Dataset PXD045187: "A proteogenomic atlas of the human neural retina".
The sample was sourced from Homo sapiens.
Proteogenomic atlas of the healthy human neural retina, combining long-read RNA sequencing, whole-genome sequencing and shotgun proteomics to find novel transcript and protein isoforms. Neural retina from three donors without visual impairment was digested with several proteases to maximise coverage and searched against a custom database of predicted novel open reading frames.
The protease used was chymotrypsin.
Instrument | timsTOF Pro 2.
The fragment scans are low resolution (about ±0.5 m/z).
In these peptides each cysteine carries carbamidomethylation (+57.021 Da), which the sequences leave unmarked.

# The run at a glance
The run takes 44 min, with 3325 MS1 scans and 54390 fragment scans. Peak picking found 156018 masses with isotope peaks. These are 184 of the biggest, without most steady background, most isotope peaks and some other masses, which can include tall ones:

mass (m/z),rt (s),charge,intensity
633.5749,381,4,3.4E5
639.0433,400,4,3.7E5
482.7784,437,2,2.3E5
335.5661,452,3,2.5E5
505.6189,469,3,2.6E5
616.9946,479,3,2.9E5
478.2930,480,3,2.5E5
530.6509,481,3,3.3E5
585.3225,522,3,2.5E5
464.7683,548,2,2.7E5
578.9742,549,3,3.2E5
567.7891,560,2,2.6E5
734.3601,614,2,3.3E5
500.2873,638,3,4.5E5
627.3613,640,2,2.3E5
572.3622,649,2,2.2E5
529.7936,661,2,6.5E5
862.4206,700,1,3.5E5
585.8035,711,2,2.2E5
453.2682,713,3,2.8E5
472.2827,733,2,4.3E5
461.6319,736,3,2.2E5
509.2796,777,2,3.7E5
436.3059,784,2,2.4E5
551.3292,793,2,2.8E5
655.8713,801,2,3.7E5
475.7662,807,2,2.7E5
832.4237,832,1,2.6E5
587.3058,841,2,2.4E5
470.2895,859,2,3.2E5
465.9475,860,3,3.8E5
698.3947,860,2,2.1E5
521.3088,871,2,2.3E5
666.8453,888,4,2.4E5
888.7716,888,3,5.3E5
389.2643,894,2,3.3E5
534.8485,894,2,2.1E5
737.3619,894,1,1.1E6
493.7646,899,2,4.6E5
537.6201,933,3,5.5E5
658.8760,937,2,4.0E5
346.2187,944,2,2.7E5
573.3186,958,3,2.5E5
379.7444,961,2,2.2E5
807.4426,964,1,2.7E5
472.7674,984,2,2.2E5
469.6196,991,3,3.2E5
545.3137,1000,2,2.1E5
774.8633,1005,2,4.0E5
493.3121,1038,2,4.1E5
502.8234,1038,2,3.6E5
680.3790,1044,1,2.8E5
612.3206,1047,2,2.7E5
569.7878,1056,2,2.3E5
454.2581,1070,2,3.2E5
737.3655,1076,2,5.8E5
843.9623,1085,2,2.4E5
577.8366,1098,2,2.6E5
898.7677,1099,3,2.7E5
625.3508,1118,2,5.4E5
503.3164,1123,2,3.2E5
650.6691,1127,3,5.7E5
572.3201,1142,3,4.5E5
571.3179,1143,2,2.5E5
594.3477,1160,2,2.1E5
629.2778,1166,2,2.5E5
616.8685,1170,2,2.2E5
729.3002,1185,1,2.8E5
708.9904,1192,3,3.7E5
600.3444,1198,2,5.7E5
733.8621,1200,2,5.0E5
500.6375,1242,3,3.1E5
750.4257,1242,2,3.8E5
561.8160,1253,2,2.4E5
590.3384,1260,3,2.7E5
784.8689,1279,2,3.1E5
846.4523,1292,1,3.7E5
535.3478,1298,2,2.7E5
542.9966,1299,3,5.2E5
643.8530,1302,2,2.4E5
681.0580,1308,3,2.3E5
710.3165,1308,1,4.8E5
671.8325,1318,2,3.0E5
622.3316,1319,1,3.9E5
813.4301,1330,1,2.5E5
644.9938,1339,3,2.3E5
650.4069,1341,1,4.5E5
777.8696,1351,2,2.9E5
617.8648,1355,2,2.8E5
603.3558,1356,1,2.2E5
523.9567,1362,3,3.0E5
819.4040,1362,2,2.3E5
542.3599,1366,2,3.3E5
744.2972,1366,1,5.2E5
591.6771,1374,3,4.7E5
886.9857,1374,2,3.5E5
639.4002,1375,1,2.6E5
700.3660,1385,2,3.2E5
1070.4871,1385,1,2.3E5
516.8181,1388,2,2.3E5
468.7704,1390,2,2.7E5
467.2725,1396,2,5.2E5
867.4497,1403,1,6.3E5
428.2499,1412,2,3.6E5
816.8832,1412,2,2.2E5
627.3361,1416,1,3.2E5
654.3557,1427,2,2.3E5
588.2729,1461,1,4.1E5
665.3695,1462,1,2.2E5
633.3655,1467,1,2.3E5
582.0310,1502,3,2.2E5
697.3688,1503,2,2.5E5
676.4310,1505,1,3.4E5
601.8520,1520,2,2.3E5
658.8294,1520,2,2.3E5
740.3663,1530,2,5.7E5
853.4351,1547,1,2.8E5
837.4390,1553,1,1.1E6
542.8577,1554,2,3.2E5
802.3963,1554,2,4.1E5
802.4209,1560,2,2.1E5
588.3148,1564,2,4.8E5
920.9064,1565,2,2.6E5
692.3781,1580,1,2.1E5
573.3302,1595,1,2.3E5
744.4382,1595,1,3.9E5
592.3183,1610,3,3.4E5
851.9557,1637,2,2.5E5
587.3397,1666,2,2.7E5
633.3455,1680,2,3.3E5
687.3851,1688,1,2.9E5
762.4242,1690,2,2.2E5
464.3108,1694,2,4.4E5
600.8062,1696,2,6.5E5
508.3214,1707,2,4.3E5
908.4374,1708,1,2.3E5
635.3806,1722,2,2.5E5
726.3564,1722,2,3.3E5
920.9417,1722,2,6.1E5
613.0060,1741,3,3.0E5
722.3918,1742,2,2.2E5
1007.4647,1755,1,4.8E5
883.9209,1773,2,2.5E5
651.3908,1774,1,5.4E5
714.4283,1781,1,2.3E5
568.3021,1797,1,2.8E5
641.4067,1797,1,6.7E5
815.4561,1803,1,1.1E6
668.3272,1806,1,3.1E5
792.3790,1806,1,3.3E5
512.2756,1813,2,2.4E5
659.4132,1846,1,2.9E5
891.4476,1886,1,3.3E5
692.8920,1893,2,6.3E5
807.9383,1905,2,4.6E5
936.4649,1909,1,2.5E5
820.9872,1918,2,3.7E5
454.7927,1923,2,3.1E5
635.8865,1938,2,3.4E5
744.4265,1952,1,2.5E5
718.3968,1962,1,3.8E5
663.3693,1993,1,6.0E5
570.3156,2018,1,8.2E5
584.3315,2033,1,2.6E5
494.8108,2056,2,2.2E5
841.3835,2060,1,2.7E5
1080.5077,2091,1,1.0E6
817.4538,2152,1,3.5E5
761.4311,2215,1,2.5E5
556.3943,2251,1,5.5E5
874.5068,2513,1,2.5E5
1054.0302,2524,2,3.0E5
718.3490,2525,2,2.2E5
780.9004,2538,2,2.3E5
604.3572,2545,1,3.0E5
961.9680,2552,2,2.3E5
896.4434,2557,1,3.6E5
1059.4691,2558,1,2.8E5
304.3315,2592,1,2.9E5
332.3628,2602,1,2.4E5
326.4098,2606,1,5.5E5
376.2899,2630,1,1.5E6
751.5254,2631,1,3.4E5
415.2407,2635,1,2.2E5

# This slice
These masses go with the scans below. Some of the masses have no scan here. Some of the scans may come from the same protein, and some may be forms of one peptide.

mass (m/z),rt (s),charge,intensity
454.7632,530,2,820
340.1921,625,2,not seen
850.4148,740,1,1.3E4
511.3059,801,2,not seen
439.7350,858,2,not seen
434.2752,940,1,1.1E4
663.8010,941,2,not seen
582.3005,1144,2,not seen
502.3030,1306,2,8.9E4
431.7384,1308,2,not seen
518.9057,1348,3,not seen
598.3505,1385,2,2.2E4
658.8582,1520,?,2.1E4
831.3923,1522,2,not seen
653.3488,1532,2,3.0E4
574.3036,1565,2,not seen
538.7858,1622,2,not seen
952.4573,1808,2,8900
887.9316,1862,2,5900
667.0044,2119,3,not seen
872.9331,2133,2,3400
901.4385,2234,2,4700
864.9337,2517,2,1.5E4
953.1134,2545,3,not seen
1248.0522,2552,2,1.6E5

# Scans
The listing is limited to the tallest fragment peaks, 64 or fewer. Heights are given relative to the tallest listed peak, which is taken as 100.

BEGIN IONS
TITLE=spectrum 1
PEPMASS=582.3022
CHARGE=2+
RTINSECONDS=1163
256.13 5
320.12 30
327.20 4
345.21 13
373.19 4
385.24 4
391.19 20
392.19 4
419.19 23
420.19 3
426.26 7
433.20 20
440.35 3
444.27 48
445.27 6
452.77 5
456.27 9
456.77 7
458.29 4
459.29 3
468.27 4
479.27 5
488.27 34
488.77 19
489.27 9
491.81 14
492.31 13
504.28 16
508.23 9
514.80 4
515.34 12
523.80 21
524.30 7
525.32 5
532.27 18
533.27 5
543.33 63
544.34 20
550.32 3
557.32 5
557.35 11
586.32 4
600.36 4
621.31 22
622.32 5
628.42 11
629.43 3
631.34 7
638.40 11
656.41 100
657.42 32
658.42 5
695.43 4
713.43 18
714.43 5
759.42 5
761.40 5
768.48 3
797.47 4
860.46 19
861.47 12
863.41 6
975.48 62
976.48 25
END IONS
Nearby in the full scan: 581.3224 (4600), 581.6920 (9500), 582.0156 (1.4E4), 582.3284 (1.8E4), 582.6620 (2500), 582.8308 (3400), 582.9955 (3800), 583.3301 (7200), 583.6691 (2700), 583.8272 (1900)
Candidate sequences:
* TDKVVIGM(ox)DVA, 0.99
Source protein: Alpha-enolase (ENO1, P06733)
Ion assignments:
mz,ion
327.20,b3-H2O
345.21,b3
426.26,b4-H2O
433.20,y4-H2O
444.27,b4
445.27,b4 M+1
488.27,b9^2+
508.23,y5
515.34,a5
532.27,y10^2+
543.33,b5
544.34,b5 M+1
621.31,y6
622.32,y6 M+1
628.42,a6
638.40,b6-H2O
656.41,b6
657.42,b6 M+1
695.43,b7-H2O
713.43,b7
714.43,b7 M+1
860.46,b8
861.47,b8 M+1
975.48,b9
976.48,b9 M+1

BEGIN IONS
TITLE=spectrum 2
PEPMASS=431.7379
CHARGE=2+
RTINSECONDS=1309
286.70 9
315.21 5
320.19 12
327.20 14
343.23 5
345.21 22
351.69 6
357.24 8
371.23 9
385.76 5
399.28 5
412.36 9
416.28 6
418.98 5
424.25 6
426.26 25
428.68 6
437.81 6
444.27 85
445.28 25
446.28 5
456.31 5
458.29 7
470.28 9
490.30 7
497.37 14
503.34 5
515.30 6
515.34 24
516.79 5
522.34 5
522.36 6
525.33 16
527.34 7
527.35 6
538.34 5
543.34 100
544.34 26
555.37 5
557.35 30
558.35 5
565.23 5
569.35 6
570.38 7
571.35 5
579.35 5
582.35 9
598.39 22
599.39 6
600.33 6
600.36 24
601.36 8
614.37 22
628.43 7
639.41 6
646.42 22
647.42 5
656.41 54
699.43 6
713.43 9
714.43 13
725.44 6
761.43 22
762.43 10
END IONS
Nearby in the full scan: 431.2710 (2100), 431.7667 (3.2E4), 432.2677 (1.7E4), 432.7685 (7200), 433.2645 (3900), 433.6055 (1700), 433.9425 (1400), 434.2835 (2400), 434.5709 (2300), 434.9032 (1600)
Relative to scan 1, this peptide measures about 301.13 Da lighter. Shared peaks include that scan's b3, b4, b5, b6 and b7. Moved by the same mass: that scan's y6 to 320.19 (y3 here).
Candidate sequences:
* TDKVVIGM, 0.99
Source protein: Alpha-enolase (ENO1, P06733)
Ion assignments:
mz,ion
320.19,y3
327.20,b3-H2O
345.21,b3
416.28,a4
426.26,b4-H2O
444.27,b4
445.28,b4 M+1
515.34,a5
525.33,b5-H2O
543.34,b5
544.34,b5 M+1
639.41,b6-NH3
646.42,y6
647.42,y6 M+1
656.41,b6
713.43,b7
761.43,y7
762.43,y7 M+1

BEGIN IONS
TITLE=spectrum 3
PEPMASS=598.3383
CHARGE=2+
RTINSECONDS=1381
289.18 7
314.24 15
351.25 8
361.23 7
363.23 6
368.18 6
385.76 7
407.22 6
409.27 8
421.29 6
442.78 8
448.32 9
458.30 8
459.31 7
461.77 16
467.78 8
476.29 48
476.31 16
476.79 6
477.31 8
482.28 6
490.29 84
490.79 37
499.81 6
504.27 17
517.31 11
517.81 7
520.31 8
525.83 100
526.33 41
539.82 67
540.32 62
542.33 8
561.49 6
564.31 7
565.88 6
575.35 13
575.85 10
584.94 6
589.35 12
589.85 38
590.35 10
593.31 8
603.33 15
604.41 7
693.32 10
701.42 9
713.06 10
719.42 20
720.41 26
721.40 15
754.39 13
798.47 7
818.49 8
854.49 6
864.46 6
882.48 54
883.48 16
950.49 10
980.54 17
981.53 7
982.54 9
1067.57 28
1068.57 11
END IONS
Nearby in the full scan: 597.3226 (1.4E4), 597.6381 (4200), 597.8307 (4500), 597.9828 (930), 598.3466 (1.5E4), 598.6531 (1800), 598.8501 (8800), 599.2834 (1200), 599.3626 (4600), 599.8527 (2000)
Candidate sequences:
* KSFIKDYPVV, 0.99
Source protein: Alpha-enolase (ENO1, P06733)
Ion assignments:
mz,ion
314.24,y3
363.23,b3
448.32,a4
458.30,b4-H2O
476.29,b4
477.31,y4
490.29,b8^2+
490.79,y8^2+
539.82,b9^2+
589.35,precursor-H2O^2+
604.41,b5
701.42,b6-H2O
719.42,b6
720.41,y6
721.40,y6 M+1
854.49,a7
864.46,b7-H2O
882.48,b7
883.48,b7 M+1
980.54,y8
981.53,y8 M+1
1067.57,y9
1068.57,y9 M+1

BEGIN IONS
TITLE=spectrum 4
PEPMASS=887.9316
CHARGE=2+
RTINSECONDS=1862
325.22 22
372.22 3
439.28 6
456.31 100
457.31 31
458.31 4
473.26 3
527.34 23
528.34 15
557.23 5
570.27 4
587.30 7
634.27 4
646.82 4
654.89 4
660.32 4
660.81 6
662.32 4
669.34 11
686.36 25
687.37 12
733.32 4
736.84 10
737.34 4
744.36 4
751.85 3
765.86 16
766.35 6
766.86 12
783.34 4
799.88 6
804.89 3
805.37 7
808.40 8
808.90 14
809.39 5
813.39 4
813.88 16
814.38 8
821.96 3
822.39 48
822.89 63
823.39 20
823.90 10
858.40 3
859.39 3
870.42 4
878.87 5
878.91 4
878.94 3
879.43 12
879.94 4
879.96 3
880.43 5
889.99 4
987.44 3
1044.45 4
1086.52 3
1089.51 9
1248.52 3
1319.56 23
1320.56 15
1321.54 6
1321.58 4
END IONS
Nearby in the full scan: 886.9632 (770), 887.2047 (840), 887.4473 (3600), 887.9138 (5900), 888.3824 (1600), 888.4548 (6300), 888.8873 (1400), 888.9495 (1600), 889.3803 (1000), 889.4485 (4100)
Candidate sequences:
* GKDATNVGDEGGFAPNIL, 0.99
Source protein: Alpha-enolase (ENO1, P06733) (or a close relative)
Ion assignments:
mz,ion
372.22,b4
439.28,y4-NH3
456.31,y4
457.31,y4 M+1
473.26,b5
527.34,y5
570.27,b6-NH3
587.30,b6
669.34,b7-NH3
686.36,b7
687.37,b7 M+1
765.86,b16^2+
822.39,b17^2+
858.40,b9
878.91,precursor-H2O^2+
987.44,b10
1044.45,b11
1089.51,y11
1248.52,b13
1319.56,b14
1320.56,b14 M+1

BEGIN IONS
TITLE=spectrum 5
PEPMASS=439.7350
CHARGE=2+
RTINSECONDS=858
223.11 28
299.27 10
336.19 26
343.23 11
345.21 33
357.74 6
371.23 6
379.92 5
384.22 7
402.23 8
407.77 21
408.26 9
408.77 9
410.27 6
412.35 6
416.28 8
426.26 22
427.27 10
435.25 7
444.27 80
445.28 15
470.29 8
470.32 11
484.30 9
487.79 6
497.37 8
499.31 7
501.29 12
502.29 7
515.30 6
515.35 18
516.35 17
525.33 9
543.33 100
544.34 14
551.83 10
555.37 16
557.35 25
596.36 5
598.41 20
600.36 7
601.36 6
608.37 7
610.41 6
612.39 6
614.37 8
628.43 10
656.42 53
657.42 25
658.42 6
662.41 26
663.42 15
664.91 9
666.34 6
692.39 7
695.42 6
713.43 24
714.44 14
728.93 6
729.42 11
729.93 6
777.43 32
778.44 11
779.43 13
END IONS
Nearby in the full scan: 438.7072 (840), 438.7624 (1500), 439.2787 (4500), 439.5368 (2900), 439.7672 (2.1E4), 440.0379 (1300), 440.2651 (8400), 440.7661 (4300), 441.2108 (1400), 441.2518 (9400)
Against scan 2, the neutral mass is about 15.99 Da heavier. Shared peaks include that scan's b3, b4, b5, b6 and b7. Shifted by that mass: that scan's y3 to 336.19, y6 to 662.41, y7 to 777.43.
Candidate sequences:
* TDKVVIGM(ox), 0.99
Source protein: Alpha-enolase (ENO1, P06733)
Ion assignments:
mz,ion
223.11,y2
336.19,y3
345.21,b3
416.28,a4
426.26,b4-H2O
435.25,y4
444.27,b4
445.28,b4 M+1
515.35,a5
525.33,b5-H2O
543.33,b5
544.34,b5 M+1
628.43,a6
656.42,b6
657.42,b6 M+1
662.41,y6
695.42,b7-H2O
713.43,b7
714.44,b7 M+1
777.43,y7
778.44,y7 M+1

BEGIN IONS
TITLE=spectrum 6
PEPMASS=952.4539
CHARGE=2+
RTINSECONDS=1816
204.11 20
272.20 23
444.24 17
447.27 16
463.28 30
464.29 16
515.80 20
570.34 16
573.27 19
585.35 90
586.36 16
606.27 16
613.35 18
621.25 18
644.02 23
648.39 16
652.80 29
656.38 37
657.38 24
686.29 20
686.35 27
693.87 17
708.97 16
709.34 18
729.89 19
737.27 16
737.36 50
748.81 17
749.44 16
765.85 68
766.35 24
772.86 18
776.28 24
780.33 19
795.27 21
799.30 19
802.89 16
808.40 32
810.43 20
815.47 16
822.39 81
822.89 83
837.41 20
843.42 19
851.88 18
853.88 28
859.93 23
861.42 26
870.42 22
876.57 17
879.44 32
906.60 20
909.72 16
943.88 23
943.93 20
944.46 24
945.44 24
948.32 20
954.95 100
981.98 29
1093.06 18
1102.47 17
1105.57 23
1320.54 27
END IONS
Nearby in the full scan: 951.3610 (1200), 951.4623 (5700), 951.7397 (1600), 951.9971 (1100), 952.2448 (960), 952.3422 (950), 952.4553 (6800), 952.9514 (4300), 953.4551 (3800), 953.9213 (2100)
Relative to scan 4, this peptide measures about 129.04 Da heavier. Recurring here: that scan's b7, b16^2+ and b17^2+. Shifted by that mass: scan 4's y4 to 585.35 (y5 here), y5 to 656.38 (y6 here).
Candidate sequences:
* GKDATNVGDEGGFAPNILE, 0.70
Source protein: Alpha-enolase (ENO1, P06733) (or a close relative), if the peptide is right
Ion assignments:
mz,ion
570.34,b6-NH3
585.35,y5
586.36,y5 M+1
656.38,y6
686.35,b7
765.85,b16^2+
822.39,b17^2+
843.42,y8-NH3

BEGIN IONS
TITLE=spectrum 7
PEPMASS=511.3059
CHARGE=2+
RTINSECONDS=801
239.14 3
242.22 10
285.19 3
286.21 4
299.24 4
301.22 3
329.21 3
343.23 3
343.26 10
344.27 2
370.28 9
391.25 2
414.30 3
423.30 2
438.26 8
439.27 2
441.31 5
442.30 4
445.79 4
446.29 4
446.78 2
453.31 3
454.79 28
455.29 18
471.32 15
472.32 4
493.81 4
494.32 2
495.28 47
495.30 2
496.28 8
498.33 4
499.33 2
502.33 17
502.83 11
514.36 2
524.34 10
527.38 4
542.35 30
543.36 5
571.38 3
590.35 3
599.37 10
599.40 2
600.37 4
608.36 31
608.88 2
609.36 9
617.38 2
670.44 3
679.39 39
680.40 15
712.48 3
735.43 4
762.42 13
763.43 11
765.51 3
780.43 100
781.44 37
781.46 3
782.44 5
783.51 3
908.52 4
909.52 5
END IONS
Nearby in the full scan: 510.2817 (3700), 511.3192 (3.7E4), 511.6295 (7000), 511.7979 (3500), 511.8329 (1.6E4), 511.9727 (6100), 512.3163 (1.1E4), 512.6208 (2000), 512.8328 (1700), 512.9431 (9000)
Candidate sequences:
* LKTAIGKAGY, 0.99
Source protein: Alpha-enolase (ENO1, P06733)
Ion assignments:
mz,ion
239.14,y2
242.22,b2
343.26,b3
414.30,b4
438.26,y4
439.27,y4 M+1
454.79,y9^2+
495.28,y5
502.33,precursor-H2O^2+
527.38,b5
590.35,y6-H2O
608.36,y6
679.39,y7
680.40,y7 M+1
712.48,b7
762.42,y8-H2O
765.51,b8-H2O
780.43,y8
781.44,y8 M+1
908.52,y9

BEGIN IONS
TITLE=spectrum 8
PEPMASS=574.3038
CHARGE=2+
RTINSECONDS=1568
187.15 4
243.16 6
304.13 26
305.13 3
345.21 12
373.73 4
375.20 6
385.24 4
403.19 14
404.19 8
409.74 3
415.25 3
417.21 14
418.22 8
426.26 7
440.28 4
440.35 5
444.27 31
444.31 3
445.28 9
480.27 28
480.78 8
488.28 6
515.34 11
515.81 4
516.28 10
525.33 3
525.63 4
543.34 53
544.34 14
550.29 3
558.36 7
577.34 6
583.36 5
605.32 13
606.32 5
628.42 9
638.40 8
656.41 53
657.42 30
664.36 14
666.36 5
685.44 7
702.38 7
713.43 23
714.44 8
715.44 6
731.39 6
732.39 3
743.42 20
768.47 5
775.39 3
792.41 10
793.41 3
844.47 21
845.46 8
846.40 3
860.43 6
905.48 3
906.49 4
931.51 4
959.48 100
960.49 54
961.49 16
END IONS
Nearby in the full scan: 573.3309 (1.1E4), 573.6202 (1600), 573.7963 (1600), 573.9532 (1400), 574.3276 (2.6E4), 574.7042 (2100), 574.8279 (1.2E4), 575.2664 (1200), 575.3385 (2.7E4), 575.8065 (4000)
Relative to scan 1, the neutral mass is about 16.00 Da lighter. Shared peaks include scan 1's b3, b4, b5, b6 and b7. Moved by the same mass, divided by the ion's charge: scan 1's b8 to 844.47, b9 to 959.48, b9^2+ to 480.27, y6 to 605.32.
Candidate sequences:
* TDKVVIGMDVA, 0.99
Source protein: Alpha-enolase (ENO1, P06733)
Ion assignments:
mz,ion
304.13,y3
345.21,b3
417.21,y4-H2O
426.26,b4-H2O
444.27,b4
480.27,b9^2+
525.33,b5-H2O
543.34,b5
544.34,b5 M+1
605.32,y6
606.32,y6 M+1
628.42,a6
638.40,b6-H2O
656.41,b6
657.42,b6 M+1
685.44,a7
713.43,b7
714.44,b7 M+1
844.47,b8
845.46,b8 M+1
959.48,b9
960.49,b9 M+1

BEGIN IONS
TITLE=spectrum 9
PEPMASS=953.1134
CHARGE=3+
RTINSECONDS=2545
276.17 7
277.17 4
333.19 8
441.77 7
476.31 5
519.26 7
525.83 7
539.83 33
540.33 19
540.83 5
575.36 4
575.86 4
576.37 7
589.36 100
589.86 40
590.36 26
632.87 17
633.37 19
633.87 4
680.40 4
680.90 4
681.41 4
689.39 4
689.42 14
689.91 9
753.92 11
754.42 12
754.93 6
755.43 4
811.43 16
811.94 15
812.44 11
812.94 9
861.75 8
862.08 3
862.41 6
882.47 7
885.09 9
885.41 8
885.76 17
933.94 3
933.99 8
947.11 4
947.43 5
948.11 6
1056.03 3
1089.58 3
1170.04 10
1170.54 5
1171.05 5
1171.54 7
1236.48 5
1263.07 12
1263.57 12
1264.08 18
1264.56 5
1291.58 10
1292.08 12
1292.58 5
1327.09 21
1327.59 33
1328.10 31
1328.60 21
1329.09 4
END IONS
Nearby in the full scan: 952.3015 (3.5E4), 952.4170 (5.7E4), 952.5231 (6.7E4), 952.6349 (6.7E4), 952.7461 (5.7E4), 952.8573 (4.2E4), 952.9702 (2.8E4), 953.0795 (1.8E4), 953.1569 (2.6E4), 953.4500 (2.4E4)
Against scan 3, this peptide measures about 1661.66 Da heavier. Shared peaks include that scan's b4, b7 and b9^2+.
Candidate sequences:
* KSFIKDYPVVSIEDPFDQDDWGAW, 0.99
Source protein: Alpha-enolase (ENO1, P06733)
Ion assignments:
mz,ion
276.17,y2
333.19,y3
441.77,b7^2+
476.31,b4
519.26,y4
539.83,b9^2+
576.37,a5
589.36,b10^2+
632.87,b11^2+
680.40,b12-H2O^2+
689.42,b12^2+
753.92,b13^2+
811.43,b14^2+
882.47,b7
885.09,b23^3+
1170.04,b20^2+
1236.48,y10
1263.57,b21^2+
1292.08,b22^2+
1327.59,b23^2+

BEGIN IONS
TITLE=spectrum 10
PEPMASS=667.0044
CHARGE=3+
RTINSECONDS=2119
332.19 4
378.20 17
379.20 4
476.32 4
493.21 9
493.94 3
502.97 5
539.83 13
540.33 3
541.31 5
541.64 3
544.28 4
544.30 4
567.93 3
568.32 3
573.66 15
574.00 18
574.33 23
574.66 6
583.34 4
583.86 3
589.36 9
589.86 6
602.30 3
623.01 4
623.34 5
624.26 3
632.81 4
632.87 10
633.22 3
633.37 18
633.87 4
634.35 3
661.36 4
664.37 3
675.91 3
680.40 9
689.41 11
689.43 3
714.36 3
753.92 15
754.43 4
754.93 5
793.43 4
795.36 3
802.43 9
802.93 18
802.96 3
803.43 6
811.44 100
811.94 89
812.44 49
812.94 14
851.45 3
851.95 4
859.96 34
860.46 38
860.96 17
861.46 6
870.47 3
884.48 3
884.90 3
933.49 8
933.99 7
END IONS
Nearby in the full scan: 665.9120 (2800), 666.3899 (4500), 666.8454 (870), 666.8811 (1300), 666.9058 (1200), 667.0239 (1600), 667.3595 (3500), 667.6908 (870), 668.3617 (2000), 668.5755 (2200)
Against scan 9, this peptide measures about 858.33 Da lighter. Recurring here: scan 9's b4, b9^2+, b10^2+, b11^2+, b12^2+ and b14^2+. Moved by the same mass: scan 9's y10 to 378.20 (y3 here).
Candidate sequences:
* KSFIKDYPVVSIEDPFD, 0.99
Source protein: Alpha-enolase (ENO1, P06733)
Ion assignments:
mz,ion
378.20,y3
379.20,y3 M+1
476.32,b4
493.21,y4
539.83,b9^2+
574.00,b15^3+
589.36,b10^2+
632.87,b11^2+
680.40,b12-H2O^2+
689.41,b12^2+
802.43,b14-H2O^2+
811.44,b14^2+
859.96,b15^2+
933.49,b16^2+

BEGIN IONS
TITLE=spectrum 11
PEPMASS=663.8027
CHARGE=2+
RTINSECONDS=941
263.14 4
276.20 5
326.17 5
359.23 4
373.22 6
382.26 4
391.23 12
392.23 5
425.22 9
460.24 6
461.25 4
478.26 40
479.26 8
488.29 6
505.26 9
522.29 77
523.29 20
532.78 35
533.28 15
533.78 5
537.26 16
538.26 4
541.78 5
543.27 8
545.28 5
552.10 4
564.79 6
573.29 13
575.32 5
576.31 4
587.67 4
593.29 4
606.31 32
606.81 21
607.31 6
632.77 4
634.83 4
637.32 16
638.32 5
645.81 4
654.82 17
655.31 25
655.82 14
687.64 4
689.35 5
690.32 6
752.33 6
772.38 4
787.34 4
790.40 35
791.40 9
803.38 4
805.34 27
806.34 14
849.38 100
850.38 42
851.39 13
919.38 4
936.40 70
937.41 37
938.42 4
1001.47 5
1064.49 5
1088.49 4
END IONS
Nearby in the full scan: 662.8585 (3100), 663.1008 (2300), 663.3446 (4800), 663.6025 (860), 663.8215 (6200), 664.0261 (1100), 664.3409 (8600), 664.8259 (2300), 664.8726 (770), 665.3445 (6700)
Candidate sequences:
* DFKSPDDPSRY, 0.99
Source protein: Alpha-enolase (ENO1, P06733)
Ion assignments:
mz,ion
263.14,b2
373.22,b3-H2O
391.23,b3
425.22,y3
460.24,b4-H2O
478.26,b4
479.26,b4 M+1
505.26,y4-NH3
522.29,y4
523.29,y4 M+1
532.78,y9^2+
573.29,b10^2+
575.32,b5
606.31,y10^2+
637.32,y5
638.32,y5 M+1
654.82,precursor-H2O^2+
690.32,b6
752.33,y6
787.34,b7-H2O
805.34,b7
806.34,b7 M+1
849.38,y7
850.38,y7 M+1
919.38,y8-NH3
936.40,y8
937.41,y8 M+1
1064.49,y9

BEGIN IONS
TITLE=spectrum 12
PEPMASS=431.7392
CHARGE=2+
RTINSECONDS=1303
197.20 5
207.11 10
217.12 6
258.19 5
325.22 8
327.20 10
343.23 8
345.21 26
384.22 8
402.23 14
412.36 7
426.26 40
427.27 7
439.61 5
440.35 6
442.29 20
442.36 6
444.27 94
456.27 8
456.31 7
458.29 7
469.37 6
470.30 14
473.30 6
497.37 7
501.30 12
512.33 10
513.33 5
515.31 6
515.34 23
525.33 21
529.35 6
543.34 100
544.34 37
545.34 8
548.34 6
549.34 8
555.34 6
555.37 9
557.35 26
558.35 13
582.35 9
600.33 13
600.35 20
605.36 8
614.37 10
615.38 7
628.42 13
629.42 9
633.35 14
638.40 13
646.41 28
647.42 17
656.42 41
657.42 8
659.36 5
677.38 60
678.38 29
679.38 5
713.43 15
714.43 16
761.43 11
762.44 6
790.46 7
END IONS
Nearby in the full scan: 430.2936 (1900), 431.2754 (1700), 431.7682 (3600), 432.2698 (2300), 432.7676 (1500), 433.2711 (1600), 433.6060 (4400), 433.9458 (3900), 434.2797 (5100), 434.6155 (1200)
The same precursor as scan 2 and at about the same time. Recurring here: that scan's b3, b4, b5, b6, b7, y6 and y7.
Candidate sequences:
* TDKVVIGM, 0.99
Source protein: Alpha-enolase (ENO1, P06733)
Ion assignments:
mz,ion
207.11,y2
217.12,b2
327.20,b3-H2O
345.21,b3
426.26,b4-H2O
444.27,b4
515.34,a5
525.33,b5-H2O
543.34,b5
544.34,b5 M+1
628.42,a6 or y6-H2O
638.40,b6-H2O
646.41,y6
656.42,b6
657.42,b6 M+1
713.43,b7
761.43,y7
762.44,y7 M+1

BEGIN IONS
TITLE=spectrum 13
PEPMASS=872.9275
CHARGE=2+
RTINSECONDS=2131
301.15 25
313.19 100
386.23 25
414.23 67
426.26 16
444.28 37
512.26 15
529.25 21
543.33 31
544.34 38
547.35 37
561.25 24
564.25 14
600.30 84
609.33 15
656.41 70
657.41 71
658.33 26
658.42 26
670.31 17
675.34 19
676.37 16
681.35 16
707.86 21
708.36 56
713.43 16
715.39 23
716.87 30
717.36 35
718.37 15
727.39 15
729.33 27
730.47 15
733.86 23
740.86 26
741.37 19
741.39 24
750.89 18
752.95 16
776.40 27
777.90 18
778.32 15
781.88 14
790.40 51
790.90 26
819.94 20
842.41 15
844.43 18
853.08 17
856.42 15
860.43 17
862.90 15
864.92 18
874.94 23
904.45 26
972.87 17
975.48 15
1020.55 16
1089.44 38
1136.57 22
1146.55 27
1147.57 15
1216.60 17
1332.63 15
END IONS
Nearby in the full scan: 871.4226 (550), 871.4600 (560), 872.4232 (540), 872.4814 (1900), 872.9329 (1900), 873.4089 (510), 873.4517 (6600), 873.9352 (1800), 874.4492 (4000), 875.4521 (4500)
Compared with scan 1, this peptide measures about 581.25 Da heavier. The peaks in common include that scan's b4, b5, b6, b7, b8 and b9. Moved by the same mass: scan 1's y5 to 1089.44 (y10 here).
Candidate sequences:
* TDKVVIGM(ox)DVAASEFF, 0.99
Source protein: Alpha-enolase (ENO1, P06733)
Ion assignments:
mz,ion
313.19,y2
426.26,b4-H2O
444.28,b4
529.25,y4
543.33,b5
600.30,y5
656.41,b6
713.43,b7
716.87,b14^2+
790.40,b15^2+
842.41,b8-H2O
860.43,b8
975.48,b9
1089.44,y10
1216.60,b12

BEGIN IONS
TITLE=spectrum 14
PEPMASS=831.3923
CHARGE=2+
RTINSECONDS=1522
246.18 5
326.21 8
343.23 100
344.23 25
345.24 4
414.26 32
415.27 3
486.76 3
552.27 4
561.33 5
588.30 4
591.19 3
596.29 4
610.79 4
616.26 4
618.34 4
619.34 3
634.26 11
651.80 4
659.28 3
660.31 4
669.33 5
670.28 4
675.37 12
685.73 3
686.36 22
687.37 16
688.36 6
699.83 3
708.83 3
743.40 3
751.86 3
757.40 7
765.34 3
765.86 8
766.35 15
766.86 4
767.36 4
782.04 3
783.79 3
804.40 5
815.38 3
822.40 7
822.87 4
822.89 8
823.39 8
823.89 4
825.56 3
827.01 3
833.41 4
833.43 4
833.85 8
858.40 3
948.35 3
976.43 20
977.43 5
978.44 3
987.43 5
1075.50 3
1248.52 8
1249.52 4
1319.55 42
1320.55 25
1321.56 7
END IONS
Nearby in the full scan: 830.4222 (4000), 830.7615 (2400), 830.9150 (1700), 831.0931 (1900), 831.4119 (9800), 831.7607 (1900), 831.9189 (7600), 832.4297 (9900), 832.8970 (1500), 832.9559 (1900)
Against scan 4, the neutral mass is about 113.08 Da lighter. Shared peaks include that scan's b7, b9, b10, b13, b14 and b16^2+. Shifted by that mass: scan 4's y4 to 343.23 (y3 here), y5 to 414.26 (y4 here), y11 to 976.43 (y10 here).
Candidate sequences:
* GKDATNVGDEGGFAPNI, 0.99
Source protein: Alpha-enolase (ENO1, P06733) (or a close relative)
Ion assignments:
mz,ion
246.18,y2
326.21,y3-NH3
343.23,y3
414.26,y4
415.27,y4 M+1
561.33,y5
618.34,y6
669.33,b7-NH3
675.37,y7
686.36,b7
743.40,b8
765.86,b16^2+
804.40,y8
822.40,precursor-H2O^2+
858.40,b9
976.43,y10
977.43,y10 M+1
987.43,b10
1075.50,y11
1248.52,b13
1249.52,b13 M+1
1319.55,b14
1320.55,b14 M+1

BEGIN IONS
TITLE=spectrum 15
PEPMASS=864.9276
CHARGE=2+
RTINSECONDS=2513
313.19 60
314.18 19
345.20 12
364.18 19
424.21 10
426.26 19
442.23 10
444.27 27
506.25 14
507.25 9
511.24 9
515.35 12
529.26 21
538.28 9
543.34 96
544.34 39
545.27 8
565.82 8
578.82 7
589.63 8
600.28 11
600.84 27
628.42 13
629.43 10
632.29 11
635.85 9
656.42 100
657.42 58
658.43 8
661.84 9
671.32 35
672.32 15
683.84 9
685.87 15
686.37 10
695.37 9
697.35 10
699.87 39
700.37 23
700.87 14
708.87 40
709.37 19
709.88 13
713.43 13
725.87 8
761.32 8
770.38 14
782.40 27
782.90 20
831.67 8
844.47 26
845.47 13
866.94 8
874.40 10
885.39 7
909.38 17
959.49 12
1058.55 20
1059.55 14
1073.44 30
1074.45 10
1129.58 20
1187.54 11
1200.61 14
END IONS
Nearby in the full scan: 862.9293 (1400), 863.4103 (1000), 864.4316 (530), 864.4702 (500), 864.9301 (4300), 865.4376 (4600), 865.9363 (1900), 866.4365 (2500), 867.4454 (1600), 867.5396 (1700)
Relative to scan 13, the neutral mass is about 16.00 Da lighter. The peaks in common include that scan's b4, b5, b6, b7, y2, y4 and y5. Moved by the same mass, divided by the ion's charge: scan 13's b8 to 844.47, b9 to 959.49, b12 to 1200.61, b14^2+ to 708.87, y10 to 1073.44.
Candidate sequences:
* TDKVVIGMDVAASEFF, 0.99
Source protein: Alpha-enolase (ENO1, P06733)
Ion assignments:
mz,ion
313.19,y2
345.20,b3
424.21,y3-H2O
426.26,b4-H2O
442.23,y3
444.27,b4
511.24,y4-H2O
515.35,a5
529.26,y4
543.34,b5
544.34,b5 M+1
600.28,y5
628.42,a6
656.42,b6
671.32,y6
672.32,y6 M+1
695.37,b7-H2O
708.87,b14^2+
713.43,b7
770.38,y7
844.47,b8
845.47,b8 M+1
885.39,y8
959.49,b9
1058.55,b10
1059.55,b10 M+1
1073.44,y10
1074.45,y10 M+1
1129.58,b11
1200.61,b12

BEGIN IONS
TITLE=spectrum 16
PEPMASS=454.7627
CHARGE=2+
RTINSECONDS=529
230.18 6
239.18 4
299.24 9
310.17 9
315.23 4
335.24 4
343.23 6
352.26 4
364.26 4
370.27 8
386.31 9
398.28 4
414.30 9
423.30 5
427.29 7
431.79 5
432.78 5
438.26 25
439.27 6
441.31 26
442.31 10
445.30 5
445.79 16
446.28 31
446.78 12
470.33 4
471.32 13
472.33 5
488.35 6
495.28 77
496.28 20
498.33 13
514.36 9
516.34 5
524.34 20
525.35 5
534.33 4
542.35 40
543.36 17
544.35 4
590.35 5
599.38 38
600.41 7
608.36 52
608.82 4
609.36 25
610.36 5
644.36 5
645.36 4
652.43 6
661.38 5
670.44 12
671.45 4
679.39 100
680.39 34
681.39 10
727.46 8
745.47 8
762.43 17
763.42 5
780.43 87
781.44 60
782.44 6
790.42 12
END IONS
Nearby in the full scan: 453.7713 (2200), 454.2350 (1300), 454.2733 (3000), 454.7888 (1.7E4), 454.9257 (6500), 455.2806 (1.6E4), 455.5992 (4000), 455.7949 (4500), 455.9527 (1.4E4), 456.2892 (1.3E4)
Compared with scan 7, this peptide measures about 113.09 Da lighter. Shared peaks include scan 7's y2, y4, y5, y6, y7 and y8. Shifted by that mass: that scan's b3 to 230.18 (b2 here), b5 to 414.30 (b4 here), b7 to 599.38 (b6 here).
Candidate sequences:
* KTAIGKAGY, 0.99
Source protein: Alpha-enolase (ENO1, P06733)
Ion assignments:
mz,ion
230.18,b2
239.18,y2
310.17,y3
386.31,a4
414.30,b4
438.26,y4
439.27,y4 M+1
445.79,precursor-H2O^2+
471.32,b5
472.33,b5 M+1
495.28,y5
496.28,y5 M+1
590.35,y6-H2O
599.38,b6
600.41,b6 M+1
608.36,y6
652.43,b7-H2O
661.38,y7-H2O
670.44,b7
671.45,b7 M+1
679.39,y7
680.39,y7 M+1
727.46,b8
762.43,y8-H2O
780.43,y8

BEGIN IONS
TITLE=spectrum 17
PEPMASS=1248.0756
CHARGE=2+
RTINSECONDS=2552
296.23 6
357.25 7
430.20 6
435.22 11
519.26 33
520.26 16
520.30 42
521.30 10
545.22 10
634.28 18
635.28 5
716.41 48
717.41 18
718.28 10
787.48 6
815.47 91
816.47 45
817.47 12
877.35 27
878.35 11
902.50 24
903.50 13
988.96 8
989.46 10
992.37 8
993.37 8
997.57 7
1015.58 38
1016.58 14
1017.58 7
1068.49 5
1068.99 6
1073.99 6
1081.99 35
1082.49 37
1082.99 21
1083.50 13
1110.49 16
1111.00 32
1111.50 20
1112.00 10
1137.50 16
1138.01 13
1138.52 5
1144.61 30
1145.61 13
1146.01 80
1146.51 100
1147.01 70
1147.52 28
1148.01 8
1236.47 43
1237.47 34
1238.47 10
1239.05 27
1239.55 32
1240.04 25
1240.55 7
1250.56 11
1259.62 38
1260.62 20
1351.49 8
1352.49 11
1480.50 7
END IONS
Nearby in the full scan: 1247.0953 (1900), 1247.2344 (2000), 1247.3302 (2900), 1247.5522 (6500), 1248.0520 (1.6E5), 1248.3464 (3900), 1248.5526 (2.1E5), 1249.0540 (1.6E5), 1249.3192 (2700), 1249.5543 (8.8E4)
Relative to scan 9, this peptide measures about 362.18 Da lighter. Shared peaks include that scan's y4 and y10. Moved by the same mass, divided by the ion's charge: scan 9's b7 to 520.30 (b4 here), b20^2+ to 988.96 (b17^2+ here), b21^2+ to 1081.99 (b18^2+ here), b22^2+ to 1110.49 (b19^2+ here), b23^2+ to 1146.01 (b20^2+ here).
Candidate sequences:
* IKDYPVVSIEDPFDQDDWGAW, 0.99
Source protein: Alpha-enolase (ENO1, P06733)
Ion assignments:
mz,ion
357.25,b3
519.26,y4
520.30,b4
521.30,b4 M+1
634.28,y5
635.28,y5 M+1
716.41,b6
717.41,b6 M+1
787.48,a7
815.47,b7
816.47,b7 M+1
877.35,y7
878.35,y7 M+1
902.50,b8
903.50,b8 M+1
988.96,b17^2+
992.37,y8
997.57,b9-H2O
1015.58,b9
1016.58,b9 M+1
1081.99,b18^2+
1110.49,b19^2+
1144.61,b10
1145.61,b10 M+1
1146.01,b20^2+
1236.47,y10
1237.47,y10 M+1
1239.55,precursor-H2O^2+
1259.62,b11
1260.62,b11 M+1
1351.49,y11
1480.50,y12

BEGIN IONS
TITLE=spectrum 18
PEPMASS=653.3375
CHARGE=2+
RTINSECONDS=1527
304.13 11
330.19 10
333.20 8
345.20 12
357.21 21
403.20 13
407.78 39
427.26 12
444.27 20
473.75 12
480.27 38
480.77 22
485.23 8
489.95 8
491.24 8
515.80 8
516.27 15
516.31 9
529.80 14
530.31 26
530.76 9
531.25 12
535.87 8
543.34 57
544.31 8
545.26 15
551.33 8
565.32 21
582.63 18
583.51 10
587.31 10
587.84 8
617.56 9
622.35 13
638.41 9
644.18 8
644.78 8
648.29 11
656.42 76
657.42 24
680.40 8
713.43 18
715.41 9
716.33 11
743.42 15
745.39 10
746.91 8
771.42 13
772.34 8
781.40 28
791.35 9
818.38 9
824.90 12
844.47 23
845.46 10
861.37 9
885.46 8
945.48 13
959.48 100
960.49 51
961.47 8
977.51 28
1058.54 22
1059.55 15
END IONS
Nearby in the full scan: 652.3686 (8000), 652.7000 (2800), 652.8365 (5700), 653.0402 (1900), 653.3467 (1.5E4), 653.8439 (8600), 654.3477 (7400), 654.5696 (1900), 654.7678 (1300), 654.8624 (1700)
Against scan 8, this peptide measures about 158.07 Da heavier. Recurring here: that scan's b3, b4, b5, b6, b7, b8, b9 and b9^2+.
Candidate sequences:
* TDKVVIGMDVAAS, 0.99
Source protein: Alpha-enolase (ENO1, P06733)
Ion assignments:
mz,ion
345.20,b3
427.26,b4-NH3
444.27,b4
480.27,b9^2+
543.34,b5
544.31,b5 M+1
638.41,b6-H2O
656.42,b6
657.42,b6 M+1
713.43,b7
745.39,y8-H2O
844.47,b8
845.46,b8 M+1
959.48,b9
960.49,b9 M+1
1058.54,b10
1059.55,b10 M+1

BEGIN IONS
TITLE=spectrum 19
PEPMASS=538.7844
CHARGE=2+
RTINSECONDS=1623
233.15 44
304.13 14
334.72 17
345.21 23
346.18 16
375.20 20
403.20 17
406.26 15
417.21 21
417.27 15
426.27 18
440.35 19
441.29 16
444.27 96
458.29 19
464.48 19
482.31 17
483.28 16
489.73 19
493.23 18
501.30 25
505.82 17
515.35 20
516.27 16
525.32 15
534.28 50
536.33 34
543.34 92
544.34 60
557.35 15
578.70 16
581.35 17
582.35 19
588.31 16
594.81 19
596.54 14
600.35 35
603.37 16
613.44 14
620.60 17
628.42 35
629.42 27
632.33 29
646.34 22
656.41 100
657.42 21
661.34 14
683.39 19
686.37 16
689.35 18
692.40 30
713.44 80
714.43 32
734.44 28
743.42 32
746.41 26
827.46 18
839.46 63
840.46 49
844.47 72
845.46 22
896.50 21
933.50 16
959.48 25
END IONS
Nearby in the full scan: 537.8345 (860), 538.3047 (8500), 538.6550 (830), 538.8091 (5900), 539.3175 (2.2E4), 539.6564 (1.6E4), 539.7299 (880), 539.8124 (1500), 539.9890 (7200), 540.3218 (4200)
Compared with scan 8, the neutral mass is about 71.04 Da lighter. The peaks in common include scan 8's b3, b4, b5, b6, b7, b8 and b9. Moved by the same mass: that scan's y3 to 233.15 (y2 here), y6 to 534.28 (y5 here).
Candidate sequences:
* TDKVVIGMDV, 0.99
Source protein: Alpha-enolase (ENO1, P06733)
Ion assignments:
mz,ion
233.15,y2
345.21,b3
403.20,y4-H2O
426.27,b4-H2O
444.27,b4
525.32,b5-H2O
534.28,y5
543.34,b5
656.41,b6
657.42,b6 M+1
713.44,b7
714.43,b7 M+1
827.46,b8-NH3
844.47,b8
845.46,b8 M+1
959.48,b9

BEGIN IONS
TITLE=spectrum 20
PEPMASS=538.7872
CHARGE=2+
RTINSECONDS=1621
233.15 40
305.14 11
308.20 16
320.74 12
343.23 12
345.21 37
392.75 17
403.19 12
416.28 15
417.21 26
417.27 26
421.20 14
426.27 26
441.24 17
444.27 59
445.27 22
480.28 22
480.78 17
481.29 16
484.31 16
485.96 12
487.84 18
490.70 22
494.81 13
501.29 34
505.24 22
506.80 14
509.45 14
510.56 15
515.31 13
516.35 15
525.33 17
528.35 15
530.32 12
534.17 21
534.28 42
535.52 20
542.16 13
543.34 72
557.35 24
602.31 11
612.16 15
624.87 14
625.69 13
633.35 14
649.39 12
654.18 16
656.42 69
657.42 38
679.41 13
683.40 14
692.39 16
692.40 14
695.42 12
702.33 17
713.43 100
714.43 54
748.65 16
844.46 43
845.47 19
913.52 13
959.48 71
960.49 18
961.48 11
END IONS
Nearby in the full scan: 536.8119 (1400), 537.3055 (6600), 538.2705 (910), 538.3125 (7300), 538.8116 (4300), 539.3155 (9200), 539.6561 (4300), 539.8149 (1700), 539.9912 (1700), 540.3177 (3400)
The same precursor as scan 19 and at about the same time. Recurring here: scan 19's b4, b5, b6, b7, b8, b9, y2 and y5.
Candidate sequences:
* TDKVVIGMDV, 0.99
Source protein: Alpha-enolase (ENO1, P06733)
Ion assignments:
mz,ion
233.15,y2
345.21,b3
403.19,y4-H2O
416.28,a4
421.20,y4
426.27,b4-H2O
444.27,b4
445.27,b4 M+1
525.33,b5-H2O
534.28,y5
543.34,b5
633.35,y6
656.42,b6
657.42,b6 M+1
695.42,b7-H2O
713.43,b7
714.43,b7 M+1
844.46,b8
845.47,b8 M+1
959.48,b9
960.49,b9 M+1

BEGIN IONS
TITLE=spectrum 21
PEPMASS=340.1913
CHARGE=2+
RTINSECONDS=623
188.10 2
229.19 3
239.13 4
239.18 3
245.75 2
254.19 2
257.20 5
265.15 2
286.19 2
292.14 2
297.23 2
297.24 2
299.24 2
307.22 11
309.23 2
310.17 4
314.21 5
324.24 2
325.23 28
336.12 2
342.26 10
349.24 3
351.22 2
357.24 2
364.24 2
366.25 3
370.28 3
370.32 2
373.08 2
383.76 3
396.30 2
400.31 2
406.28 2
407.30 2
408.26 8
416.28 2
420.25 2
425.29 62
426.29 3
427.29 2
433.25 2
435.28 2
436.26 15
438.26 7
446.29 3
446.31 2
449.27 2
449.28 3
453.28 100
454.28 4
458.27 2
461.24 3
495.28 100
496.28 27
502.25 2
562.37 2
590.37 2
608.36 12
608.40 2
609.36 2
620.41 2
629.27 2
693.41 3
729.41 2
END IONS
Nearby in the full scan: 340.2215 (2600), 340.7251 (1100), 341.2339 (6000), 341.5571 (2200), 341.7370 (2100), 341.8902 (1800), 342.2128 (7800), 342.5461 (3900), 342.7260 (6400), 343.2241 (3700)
Relative to scan 16, this peptide measures about 229.14 Da lighter. Recurring here: that scan's y2, y3, y4, y5 and y6. Shifted by that mass: that scan's b6 to 370.28 (b4 here).
Candidate sequences:
* AIGKAGY, 0.55
* AIGKGSF, 0.45
Source protein: Alpha-enolase (ENO1, P06733), if the peptide is right
Ion assignments for the leading candidate:
mz,ion
239.13,y2
292.14,y3-H2O
310.17,y3
342.26,a4
370.28,b4
420.25,y4-H2O
438.26,y4
495.28,y5
496.28,y5 M+1
608.36,y6

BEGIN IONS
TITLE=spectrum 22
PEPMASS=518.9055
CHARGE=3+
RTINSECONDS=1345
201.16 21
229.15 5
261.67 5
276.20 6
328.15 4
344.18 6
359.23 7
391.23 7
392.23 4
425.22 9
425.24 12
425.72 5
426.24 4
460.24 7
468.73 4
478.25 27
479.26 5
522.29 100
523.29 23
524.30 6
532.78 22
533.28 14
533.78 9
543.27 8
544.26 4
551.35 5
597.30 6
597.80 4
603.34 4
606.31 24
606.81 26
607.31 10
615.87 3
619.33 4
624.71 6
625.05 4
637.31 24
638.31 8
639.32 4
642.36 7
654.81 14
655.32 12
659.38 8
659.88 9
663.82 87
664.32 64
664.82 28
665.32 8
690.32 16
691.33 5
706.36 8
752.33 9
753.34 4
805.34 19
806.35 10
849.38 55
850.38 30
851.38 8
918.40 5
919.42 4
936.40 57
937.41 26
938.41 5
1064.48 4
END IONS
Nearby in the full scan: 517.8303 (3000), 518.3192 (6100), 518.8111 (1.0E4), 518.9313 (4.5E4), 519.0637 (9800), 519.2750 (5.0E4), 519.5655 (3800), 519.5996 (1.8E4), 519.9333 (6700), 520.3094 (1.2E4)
Against scan 11, this peptide measures about 228.10 Da heavier. Shared peaks include that scan's y4, y5, y6, y7, y8, y9, y9^2+ and y10^2+. Moved by the same mass: that scan's b4 to 706.36 (b6 here), b6 to 918.40 (b8 here).
Candidate sequences:
* DLDFKSPDDPSRY, 0.99
Source protein: Alpha-enolase (ENO1, P06733)
Ion assignments:
mz,ion
201.16,a2
229.15,b2
261.67,y4^2+
344.18,b3
425.24,y3
468.73,y8^2+
522.29,y4
523.29,y4 M+1
532.78,y9^2+
597.30,y10-H2O^2+
606.31,y10^2+
637.31,y5
638.31,y5 M+1
654.81,y11-H2O^2+
663.82,y11^2+
706.36,b6
752.33,y6
753.34,y6 M+1
849.38,y7
850.38,y7 M+1
918.40,b8
936.40,y8
937.41,y8 M+1
1064.48,y9

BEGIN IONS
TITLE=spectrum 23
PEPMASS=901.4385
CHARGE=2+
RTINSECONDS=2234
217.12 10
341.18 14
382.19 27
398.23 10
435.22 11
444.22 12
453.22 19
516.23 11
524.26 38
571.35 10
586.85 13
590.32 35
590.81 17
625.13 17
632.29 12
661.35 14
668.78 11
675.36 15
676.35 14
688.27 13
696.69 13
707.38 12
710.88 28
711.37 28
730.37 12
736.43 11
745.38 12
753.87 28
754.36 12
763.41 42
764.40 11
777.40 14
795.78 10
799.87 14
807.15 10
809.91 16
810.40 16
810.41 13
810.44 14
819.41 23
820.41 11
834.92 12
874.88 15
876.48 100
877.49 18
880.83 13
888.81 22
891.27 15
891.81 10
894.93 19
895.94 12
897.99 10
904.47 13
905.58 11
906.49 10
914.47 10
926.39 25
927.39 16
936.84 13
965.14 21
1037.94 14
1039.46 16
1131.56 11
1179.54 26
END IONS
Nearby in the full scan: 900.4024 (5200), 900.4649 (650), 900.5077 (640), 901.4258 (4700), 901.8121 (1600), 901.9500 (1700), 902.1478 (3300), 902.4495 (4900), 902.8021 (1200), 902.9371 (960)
Candidate sequences:
* GYTDKVVIGMDVAASEF, 0.90
Source protein: Alpha-enolase (ENO1, P06733)
Ion assignments:
mz,ion
382.19,y3
435.22,y4-H2O
453.22,y4
524.26,y5
590.32,b11^2+
745.38,b7-H2O
763.41,b7
764.40,b7 M+1
876.48,b8
877.49,b8 M+1
926.39,y9
927.39,y9 M+1
1039.46,y10
1179.54,b11

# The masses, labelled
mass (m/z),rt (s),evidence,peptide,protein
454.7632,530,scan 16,KTAIGKAGY,ENO1
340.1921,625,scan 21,AIGKAGY (uncertain),"ENO1, if the peptide is right"
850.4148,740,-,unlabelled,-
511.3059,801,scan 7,LKTAIGKAGY,ENO1
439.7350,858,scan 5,TDKVVIGM(ox),ENO1
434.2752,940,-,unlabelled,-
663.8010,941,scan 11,DFKSPDDPSRY,ENO1
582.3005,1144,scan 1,TDKVVIGM(ox)DVA,ENO1
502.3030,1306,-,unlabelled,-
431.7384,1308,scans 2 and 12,TDKVVIGM,ENO1
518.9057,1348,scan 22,DLDFKSPDDPSRY,ENO1
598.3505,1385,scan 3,KSFIKDYPVV,ENO1
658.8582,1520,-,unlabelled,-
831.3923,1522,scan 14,GKDATNVGDEGGFAPNI,ENO1 (or a close relative)
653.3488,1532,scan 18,TDKVVIGMDVAAS,ENO1
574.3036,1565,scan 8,TDKVVIGMDVA,ENO1
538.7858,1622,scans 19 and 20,TDKVVIGMDV,ENO1
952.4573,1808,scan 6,GKDATNVGDEGGFAPNILE (uncertain),"ENO1 (or a close relative), if the peptide is right"
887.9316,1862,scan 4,GKDATNVGDEGGFAPNIL,ENO1 (or a close relative)
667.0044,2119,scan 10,KSFIKDYPVVSIEDPFD,ENO1
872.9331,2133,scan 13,TDKVVIGM(ox)DVAASEFF,ENO1
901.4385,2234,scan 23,GYTDKVVIGMDVAASEF,ENO1
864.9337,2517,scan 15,TDKVVIGMDVAASEFF,ENO1
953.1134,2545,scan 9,KSFIKDYPVVSIEDPFDQDDWGAW,ENO1
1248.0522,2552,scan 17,IKDYPVVSIEDPFDQDDWGAW,ENO1

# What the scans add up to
- Scans 1, 2, 3, 4, 5, 7, 8, 9, 10, 11, 12, 13, 14, 15, 16, 17, 18, 19, 20, 22 and 23: 16 peptides of Alpha-enolase (ENO1, P06733). These scans cover residues 201-218, 227-252, 258-270 and 281-304 of its 434 residues. 2 of the peptides could also come from a close relative. Scans 6 and 21 may belong here too.